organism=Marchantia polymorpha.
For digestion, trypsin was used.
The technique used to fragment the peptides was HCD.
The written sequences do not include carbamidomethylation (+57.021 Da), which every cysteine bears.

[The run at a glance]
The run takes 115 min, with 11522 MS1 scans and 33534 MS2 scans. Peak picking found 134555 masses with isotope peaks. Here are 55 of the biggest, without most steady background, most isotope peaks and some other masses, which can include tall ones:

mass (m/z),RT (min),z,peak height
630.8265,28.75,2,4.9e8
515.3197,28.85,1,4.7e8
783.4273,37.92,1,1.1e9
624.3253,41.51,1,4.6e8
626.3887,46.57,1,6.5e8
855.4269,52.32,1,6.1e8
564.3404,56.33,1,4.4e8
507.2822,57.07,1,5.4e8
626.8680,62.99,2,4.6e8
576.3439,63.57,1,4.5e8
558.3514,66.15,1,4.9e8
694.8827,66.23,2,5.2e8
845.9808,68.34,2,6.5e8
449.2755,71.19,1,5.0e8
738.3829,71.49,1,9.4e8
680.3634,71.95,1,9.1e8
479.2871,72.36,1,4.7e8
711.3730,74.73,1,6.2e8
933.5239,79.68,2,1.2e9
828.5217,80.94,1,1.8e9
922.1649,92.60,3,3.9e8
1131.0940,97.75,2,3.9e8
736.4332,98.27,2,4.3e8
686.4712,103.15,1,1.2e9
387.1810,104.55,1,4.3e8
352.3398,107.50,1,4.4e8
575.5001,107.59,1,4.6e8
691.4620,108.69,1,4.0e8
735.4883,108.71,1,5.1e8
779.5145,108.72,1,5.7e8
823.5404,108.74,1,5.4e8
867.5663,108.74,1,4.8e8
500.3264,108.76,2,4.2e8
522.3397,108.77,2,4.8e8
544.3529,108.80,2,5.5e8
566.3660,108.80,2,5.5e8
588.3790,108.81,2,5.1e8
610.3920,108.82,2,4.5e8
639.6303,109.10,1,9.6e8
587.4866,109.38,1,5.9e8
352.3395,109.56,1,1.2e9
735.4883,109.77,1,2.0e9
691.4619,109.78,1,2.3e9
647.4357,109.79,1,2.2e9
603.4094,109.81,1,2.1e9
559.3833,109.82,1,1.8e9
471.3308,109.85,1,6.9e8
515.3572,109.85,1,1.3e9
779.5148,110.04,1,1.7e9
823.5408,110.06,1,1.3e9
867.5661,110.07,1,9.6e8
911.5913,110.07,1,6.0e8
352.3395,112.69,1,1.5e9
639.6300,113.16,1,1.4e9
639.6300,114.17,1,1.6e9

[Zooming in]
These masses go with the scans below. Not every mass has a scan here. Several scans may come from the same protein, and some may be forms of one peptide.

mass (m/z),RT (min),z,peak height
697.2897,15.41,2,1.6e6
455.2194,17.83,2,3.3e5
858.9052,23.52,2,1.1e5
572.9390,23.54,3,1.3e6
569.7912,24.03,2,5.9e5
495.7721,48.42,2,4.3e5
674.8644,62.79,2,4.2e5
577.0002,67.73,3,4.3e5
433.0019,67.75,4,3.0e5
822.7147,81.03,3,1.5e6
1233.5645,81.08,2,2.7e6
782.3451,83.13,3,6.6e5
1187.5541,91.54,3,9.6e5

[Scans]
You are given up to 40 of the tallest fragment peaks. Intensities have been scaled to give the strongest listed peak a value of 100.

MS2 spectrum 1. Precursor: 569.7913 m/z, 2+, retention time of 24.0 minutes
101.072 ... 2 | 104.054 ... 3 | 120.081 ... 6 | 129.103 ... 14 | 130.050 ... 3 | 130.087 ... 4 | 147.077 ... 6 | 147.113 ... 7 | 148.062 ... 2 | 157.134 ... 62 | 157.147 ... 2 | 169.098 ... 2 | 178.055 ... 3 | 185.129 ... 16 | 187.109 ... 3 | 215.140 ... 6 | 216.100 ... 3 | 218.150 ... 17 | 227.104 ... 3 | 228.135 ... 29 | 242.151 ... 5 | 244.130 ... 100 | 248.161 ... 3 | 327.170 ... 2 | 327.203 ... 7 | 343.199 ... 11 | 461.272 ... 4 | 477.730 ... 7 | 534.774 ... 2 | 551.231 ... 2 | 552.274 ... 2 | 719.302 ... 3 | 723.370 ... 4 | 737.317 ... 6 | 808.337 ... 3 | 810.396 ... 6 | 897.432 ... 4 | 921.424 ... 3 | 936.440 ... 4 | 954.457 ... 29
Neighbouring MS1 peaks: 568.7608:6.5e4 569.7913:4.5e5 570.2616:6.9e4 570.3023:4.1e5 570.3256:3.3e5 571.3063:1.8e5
Fragment matches: 147.113: y1 +K, 218.150: y2 +A, 461.272: y4 +KD, 723.370: y6 +FD, 810.396: y7 +S, 897.432: y8 +S, 954.457: y9 +G, 477.730: y9 2+, 185.129: b2 +AI, 242.151: b3 +G, 921.424: b9, 129.103: y1-H2O, 130.087: y1-NH3, 936.440: y9-H2O, 157.134: a2, 244.130: int. DK, 120.081: immonium F
Likeliest peptide: AIGSSFDKDAK, probability 99%
Protein: Protein LTV1 homolog (AXG93_1865s1110, A0A176WH87)

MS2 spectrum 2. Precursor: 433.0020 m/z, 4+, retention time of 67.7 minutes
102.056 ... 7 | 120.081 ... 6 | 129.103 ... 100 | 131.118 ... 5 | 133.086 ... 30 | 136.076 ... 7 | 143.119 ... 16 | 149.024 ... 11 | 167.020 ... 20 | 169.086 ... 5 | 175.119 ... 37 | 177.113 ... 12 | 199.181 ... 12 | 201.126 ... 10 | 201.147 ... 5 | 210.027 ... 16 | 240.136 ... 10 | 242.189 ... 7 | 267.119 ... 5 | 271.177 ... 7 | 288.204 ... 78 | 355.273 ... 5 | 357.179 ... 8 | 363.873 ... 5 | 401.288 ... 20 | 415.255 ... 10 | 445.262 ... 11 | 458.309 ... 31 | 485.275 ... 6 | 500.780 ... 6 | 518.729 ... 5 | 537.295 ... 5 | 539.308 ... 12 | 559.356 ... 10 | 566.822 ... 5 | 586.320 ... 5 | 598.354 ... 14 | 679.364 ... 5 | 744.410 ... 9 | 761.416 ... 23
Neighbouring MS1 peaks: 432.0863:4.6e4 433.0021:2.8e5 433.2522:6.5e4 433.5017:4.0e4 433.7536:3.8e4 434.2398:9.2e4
Fragment matches: 175.119: y1 +R, 288.204: y2 +I, 401.288: y3 +I, 201.147: y3 2+, 458.309: y4 +G, 559.356: y5 +T, 761.416: y7 +SD, 445.262: y8 2+ +K, 744.410: y13 2+, 539.308: y14 3+ +K, 242.189: b2 +IK, 355.273: b3 +L, 598.354: b5 +QD, 271.177: y2-NH3, 500.780: y9-H2O 2+, 679.364: y12-NH3 2+, 357.179: int. LQD, 485.275: int. KLQD, 102.056: immonium E
Likeliest peptide: IKLQDLEKSDTGIIR, probability 99%
Protein: Protein LTV1 homolog (AXG93_1865s1110, A0A176WH87)

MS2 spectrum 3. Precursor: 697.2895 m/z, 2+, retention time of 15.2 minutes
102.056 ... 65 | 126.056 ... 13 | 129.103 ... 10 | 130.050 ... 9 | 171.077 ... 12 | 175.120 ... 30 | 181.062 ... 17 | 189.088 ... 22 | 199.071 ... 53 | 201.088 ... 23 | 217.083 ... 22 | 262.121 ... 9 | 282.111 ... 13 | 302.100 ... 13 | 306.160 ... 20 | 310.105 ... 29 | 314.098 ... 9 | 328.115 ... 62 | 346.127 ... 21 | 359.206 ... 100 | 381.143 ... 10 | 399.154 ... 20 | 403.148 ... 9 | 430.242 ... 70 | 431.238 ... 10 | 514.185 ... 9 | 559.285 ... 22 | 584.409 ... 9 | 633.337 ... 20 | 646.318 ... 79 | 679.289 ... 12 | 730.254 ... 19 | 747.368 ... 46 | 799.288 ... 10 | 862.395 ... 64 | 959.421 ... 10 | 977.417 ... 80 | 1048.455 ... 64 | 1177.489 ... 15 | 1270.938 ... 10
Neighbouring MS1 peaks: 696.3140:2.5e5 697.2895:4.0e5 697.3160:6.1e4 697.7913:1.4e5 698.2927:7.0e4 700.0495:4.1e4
Fragment matches: 175.120: y1 +R, 359.206: y3 +PS, 430.242: y4 +A, 559.285: y5 +E, 646.318: y6 +S, 747.368: y7 +T, 862.395: y8 +D, 977.417: y9 +D, 1048.455: y10 +A, 1177.489: y11 +E, 217.083: b2 +ES, 346.127: b3 +E, 959.421: y9-H2O, 199.071: b2-H2O, 328.115: b3-H2O, 399.154: b4-H2O, 514.185: b5-H2O, 730.254: b7-H2O, 102.056: a1, 189.088: a2, 201.088: int. EA, 302.100: int. ADD, 403.148: int. SEAD
Likeliest peptide: ESEADDTSEAPSR, probability 99%
Protein: Protein LTV1 homolog (AXG93_1865s1110, A0A176WH87)

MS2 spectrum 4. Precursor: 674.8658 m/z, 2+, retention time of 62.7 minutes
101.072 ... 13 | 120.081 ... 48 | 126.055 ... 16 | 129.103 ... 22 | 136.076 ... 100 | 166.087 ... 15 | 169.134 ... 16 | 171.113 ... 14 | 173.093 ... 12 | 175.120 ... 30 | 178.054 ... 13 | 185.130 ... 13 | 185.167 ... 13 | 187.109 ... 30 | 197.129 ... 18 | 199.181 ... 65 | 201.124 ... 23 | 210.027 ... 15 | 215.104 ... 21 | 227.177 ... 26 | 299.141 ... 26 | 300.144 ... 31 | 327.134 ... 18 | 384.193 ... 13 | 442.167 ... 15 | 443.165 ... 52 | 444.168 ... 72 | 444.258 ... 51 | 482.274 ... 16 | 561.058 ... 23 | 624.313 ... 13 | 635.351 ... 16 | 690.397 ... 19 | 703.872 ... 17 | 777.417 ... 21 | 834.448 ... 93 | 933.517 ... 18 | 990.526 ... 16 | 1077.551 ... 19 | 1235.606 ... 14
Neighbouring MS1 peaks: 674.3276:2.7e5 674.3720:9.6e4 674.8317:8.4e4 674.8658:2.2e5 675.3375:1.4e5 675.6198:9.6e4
Fragment matches: 175.120: y1 +R, 444.258: y4 +PAT, 690.397: y6 +FV, 777.417: y7 +S, 834.448: y8 +G, 933.517: y9 +V, 990.526: y10 +G, 1077.551: y11 +S, 171.113: b2 +IG, 120.081: immonium F
Likeliest peptide: IGTSGVGSFVPATR, probability 99%
Protein: Protein LTV1 homolog (AXG93_1865s1110, A0A176WH87)

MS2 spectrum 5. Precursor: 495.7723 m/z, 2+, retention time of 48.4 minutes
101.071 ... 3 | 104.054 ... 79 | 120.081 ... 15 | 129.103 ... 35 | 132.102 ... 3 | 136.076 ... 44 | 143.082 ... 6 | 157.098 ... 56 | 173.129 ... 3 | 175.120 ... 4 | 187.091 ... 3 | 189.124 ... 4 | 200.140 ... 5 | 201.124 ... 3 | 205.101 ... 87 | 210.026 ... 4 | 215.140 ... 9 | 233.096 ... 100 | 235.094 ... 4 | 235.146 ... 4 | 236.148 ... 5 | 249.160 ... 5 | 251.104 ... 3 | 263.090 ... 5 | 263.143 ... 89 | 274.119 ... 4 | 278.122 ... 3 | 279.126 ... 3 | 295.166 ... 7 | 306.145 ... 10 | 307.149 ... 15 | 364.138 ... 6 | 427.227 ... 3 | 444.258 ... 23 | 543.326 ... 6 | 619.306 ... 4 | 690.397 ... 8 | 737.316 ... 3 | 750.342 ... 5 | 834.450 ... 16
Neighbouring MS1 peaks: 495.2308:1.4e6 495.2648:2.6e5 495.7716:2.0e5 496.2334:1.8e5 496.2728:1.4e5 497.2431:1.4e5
Relative to scan 4, the neutral mass is about 358.19 Da lighter. Shared peaks include scan 4's y1, y4, y6 and y8.
Fragment matches: 175.120: y1 +R, 444.258: y4 +PAT, 543.326: y5 +V, 690.397: y6 +F, 834.450: y8 +GS, 157.098: b2 +GV, 427.227: y4-NH3, 129.103: a2, 120.081: immonium F
Likeliest peptide: GVGSFVPATR, probability 99%
Protein: Protein LTV1 homolog (AXG93_1865s1110, A0A176WH87)

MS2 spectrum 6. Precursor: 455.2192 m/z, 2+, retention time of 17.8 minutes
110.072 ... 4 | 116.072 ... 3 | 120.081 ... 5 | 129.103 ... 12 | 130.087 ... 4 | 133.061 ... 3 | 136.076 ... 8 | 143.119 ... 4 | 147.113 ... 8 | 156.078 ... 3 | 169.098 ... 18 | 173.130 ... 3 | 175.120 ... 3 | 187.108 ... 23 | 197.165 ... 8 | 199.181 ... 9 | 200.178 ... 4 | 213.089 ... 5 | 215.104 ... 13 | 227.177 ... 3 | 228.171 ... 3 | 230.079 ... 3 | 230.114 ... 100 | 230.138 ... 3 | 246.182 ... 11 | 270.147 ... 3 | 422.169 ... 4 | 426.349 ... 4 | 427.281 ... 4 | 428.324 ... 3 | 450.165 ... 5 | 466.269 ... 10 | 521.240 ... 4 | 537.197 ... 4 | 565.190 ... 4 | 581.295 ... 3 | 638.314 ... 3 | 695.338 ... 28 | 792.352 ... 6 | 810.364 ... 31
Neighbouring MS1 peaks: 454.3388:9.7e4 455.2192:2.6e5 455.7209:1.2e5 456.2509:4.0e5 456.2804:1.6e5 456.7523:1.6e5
Fragment matches: 147.113: y1 +K, 246.182: y2 +V, 466.269: y4 +GY, 581.295: y5 +D, 638.314: y6 +G, 695.338: y7 +G, 810.364: y8 +D, 215.104: b2 +VD, 129.103: y1-H2O, 130.087: y1-NH3, 228.171: y2-H2O, 792.352: y8-H2O, 187.108: a2, 230.079: int. DGG, 136.076: immonium Y
Likeliest peptide: VDGGDGYVK, probability 99%
Protein: Protein LTV1 homolog (AXG93_1865s1110, A0A176WH87)

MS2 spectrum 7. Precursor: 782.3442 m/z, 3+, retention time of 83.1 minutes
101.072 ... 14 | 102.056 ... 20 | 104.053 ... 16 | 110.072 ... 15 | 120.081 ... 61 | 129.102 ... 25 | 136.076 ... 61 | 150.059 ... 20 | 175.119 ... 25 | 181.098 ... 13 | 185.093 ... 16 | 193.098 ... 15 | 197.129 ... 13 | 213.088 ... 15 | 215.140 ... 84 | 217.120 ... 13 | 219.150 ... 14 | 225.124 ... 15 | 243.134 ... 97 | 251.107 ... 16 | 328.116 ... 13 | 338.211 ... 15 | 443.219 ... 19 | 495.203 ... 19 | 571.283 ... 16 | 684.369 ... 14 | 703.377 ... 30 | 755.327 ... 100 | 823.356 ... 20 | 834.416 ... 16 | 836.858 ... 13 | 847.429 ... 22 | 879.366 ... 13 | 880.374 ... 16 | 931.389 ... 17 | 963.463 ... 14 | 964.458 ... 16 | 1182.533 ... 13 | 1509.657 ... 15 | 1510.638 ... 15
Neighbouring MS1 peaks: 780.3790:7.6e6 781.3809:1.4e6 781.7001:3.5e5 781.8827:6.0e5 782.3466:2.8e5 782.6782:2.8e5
Fragment matches: 175.119: y1 +R, 443.219: y3 +HM, 571.283: y4 +Q, 684.369: y5 +L, 847.429: y6 +Y, 1182.533: y9 +GYD, 1509.657: y12 +PDD, 755.327: y12 2+, 836.858: y13 2+ +Y, 243.134: b2 +EL, 225.124: b2-H2O, 338.211: b3-H2O, 102.056: a1, 215.140: a2, 185.093: int. PD-CO, 213.088: int. PD, 328.116: int. PDD, 101.072: immonium Q, 104.053: immonium M, 110.072: immonium H, 136.076: immonium Y
Likeliest peptide: ELIEMGYPDDGYDYLQHMR, probability 99%
Protein: Protein LTV1 homolog (AXG93_1865s1110, A0A176WH87)

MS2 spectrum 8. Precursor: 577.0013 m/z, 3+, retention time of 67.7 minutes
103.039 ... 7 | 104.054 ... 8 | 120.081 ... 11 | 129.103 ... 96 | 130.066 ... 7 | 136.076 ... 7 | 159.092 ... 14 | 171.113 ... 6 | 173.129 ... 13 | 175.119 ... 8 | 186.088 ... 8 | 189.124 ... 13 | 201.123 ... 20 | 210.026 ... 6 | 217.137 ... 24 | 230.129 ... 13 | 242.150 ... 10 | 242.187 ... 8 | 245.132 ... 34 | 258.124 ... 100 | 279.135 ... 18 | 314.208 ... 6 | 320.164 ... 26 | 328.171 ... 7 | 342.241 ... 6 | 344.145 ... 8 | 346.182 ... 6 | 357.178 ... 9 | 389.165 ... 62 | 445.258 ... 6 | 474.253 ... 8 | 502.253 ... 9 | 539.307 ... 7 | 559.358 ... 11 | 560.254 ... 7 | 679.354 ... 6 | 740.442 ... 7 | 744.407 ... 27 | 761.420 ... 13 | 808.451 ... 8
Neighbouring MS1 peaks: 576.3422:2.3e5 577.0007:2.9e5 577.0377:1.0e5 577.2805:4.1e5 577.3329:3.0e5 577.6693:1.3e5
Same neutral mass as scan 2, in a different charge state and at about the same time. Shared peaks include that scan's b2, y1, y5, y7, y8 2+, y13 2+ and y14 3+.
Fragment matches: 175.119: y1 +R, 559.358: y5, 761.420: y7 +SD, 445.258: y8 2+ +K, 744.407: y13 2+, 808.451: y14 2+ +K, 539.307: y14 3+, 242.187: b2 +IK, 679.354: y12-NH3 2+
Likeliest peptide: IKLQDLEKSDTGIIR, probability 90%
Protein: Protein LTV1 homolog (AXG93_1865s1110, A0A176WH87)

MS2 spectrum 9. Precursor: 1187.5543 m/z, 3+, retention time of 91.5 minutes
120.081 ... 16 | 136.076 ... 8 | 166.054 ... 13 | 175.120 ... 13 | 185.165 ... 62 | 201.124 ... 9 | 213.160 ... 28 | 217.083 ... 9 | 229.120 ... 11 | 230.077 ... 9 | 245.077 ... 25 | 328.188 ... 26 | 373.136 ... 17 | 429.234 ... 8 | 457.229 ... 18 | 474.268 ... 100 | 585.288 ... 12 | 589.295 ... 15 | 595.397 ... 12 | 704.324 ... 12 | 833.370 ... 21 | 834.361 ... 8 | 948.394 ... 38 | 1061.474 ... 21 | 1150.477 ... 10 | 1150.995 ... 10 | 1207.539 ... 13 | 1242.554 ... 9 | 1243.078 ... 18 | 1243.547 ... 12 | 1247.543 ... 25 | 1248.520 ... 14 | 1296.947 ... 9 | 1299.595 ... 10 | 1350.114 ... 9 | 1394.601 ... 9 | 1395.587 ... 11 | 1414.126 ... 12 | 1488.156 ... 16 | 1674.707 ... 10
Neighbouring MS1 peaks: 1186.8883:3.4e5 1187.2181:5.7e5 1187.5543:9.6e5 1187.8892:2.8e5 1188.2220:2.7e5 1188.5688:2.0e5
Fragment matches: 175.120: y1 +R, 474.268: y4 +PTT, 589.295: y5 +D, 704.324: y6 +D, 833.370: y7 +E, 948.394: y8 +D, 1061.474: y9 +L, 1247.543: y11 +GE, 1394.601: y12 +F, 1150.995: y19 2+, 1207.539: y20 2+ +L, 1299.595: y22 2+ +LA, 1350.114: y23 2+ +T, 213.160: b2 +VL, 328.188: b3 +D, 457.229: b4 +E, 585.288: b5 +Q, 229.120: y4-NH3 2+, 185.165: a2, 429.234: a4, 217.083: int. DE-CO, 245.077: int. DE, 373.136: int. DEQ, 120.081: immonium F, 136.076: immonium Y
Likeliest peptide: VLDEQFETLALREYDIN(+0.98)DFGELDEDDPTTR with an M+1 precursor, probability 90%
Protein: Protein LTV1 homolog (AXG93_1865s1110, A0A176WH87)

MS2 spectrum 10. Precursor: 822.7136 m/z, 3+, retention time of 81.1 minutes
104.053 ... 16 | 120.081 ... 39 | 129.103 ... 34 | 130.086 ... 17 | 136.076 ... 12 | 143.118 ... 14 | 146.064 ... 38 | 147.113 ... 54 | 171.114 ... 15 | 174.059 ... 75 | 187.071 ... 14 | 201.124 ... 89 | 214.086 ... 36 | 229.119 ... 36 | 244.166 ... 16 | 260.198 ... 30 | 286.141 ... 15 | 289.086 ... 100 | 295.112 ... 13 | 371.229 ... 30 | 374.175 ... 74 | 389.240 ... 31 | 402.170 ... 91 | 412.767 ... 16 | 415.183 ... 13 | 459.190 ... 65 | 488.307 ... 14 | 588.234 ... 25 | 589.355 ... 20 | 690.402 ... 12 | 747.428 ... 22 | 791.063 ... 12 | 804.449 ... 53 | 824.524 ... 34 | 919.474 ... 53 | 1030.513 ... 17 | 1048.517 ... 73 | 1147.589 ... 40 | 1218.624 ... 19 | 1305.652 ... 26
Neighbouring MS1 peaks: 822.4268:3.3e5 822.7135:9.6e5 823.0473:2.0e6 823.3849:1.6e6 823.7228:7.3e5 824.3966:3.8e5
Fragment matches: 147.113: y1 +K, 260.198: y2 +I, 389.240: y3 +E, 488.307: y4 +V, 589.355: y5 +T, 690.402: y6 +T, 747.428: y7 +G, 804.449: y8 +G, 919.474: y9 +D, 1048.517: y10 +E, 1147.589: y11 +V, 1218.624: y12 +A, 1305.652: y13 +S, 174.059: b1 +(+42.01)-M, 289.086: b2 +D, 402.170: b3 +I, 459.190: b4 +G, 588.234: b5 +E, 129.103: y1-H2O, 130.086: y1-NH3, 371.229: y3-H2O, 1030.513: y10-H2O, 146.064: a1, 374.175: a3, 143.118: int. IG-CO, 171.114: int. IG, 187.071: int. GE, 201.124: int. TV, 229.119: int. DI, 286.141: int. DIG, 415.183: int. DIGE, 104.053: immonium M
Likeliest peptide: (+42.01)-MDIGESSVDNASAVEDGGTTVEIK, probability 99%
Protein: Ubiquitin-like domain-containing protein (Mp_7g19730, A0AAF6C1J3)

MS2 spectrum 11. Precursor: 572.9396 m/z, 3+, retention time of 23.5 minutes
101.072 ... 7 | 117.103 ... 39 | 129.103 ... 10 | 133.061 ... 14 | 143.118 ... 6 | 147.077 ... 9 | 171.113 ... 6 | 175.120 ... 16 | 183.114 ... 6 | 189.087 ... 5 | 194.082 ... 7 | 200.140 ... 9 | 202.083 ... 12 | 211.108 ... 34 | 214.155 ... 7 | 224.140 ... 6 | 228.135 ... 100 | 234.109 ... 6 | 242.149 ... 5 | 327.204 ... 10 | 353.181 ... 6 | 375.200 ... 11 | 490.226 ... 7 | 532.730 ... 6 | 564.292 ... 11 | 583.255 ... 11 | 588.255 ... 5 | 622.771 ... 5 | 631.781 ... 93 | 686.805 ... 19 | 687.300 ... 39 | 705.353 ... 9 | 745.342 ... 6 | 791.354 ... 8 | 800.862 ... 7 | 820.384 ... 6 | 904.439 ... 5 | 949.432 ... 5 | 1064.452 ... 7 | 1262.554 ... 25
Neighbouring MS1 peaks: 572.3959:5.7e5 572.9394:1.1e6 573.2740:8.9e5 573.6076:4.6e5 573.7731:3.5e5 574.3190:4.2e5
Fragment matches: 175.120: y1 +R, 375.200: y3 +AE, 490.226: y4 +D, 705.353: y6 +SK, 353.181: y6 2+, 820.384: y7 +D, 949.432: y8 +E, 1064.452: y9 +D, 532.730: y9 2+, 583.255: y10 2+ +T, 1262.554: y11 +P, 631.781: y11 2+, 745.342: y13 2+ +VQ, 228.135: b2 +VQ, 327.204: b3 +V, 622.771: y11-H2O 2+, 686.805: y12-H2O 2+, 687.300: y12-NH3 2+, 800.862: y14-NH3 2+, 211.108: b2-NH3, 200.140: a2, 101.072: immonium Q
Likeliest peptide: VQVQPTDEDSKDAER, probability 99%
Protein: Protein LTV1 homolog (AXG93_1865s1110, A0A176WH87)

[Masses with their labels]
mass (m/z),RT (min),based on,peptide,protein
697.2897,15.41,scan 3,ESEADDTSEAPSR,Protein LTV1 homolog (A0A176WH87)
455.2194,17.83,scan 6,VDGGDGYVK,Protein LTV1 homolog (A0A176WH87)
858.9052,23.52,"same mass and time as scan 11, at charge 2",VQVQPTDEDSKDAER,Protein LTV1 homolog (A0A176WH87)
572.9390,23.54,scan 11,VQVQPTDEDSKDAER,Protein LTV1 homolog (A0A176WH87)
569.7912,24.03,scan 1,AIGSSFDKDAK,Protein LTV1 homolog (A0A176WH87)
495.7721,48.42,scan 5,GVGSFVPATR,Protein LTV1 homolog (A0A176WH87)
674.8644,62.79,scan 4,IGTSGVGSFVPATR,Protein LTV1 homolog (A0A176WH87)
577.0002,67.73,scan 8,IKLQDLEKSDTGIIR,Protein LTV1 homolog (A0A176WH87)
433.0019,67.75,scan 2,IKLQDLEKSDTGIIR,Protein LTV1 homolog (A0A176WH87)
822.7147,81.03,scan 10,(+42.01)-MDIGESSVDNASAVEDGGTTVEIK,Ubiquitin-like domain-containing protein (A0AAF6C1J3)
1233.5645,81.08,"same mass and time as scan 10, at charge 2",(+42.01)-MDIGESSVDNASAVEDGGTTVEIK,Ubiquitin-like domain-containing protein (A0AAF6C1J3)
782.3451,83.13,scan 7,ELIEMGYPDDGYDYLQHMR,Protein LTV1 homolog (A0A176WH87)
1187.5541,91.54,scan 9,VLDEQFETLALREYDIN(+0.98)DFGELDEDDPTTR with an M+1 precursor,Protein LTV1 homolog (A0A176WH87)

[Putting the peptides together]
- Scans 1, 2, 3, 4, 5, 6, 7, 8, 9 and 11: 9 peptides of Protein LTV1 homolog (AXG93_1865s1110, A0A176WH87). These scans cover residues 21-33, 38-46, 128-146, 148-161, 179-193, 307-336, 383-393 and 463-477 of its 576 residues.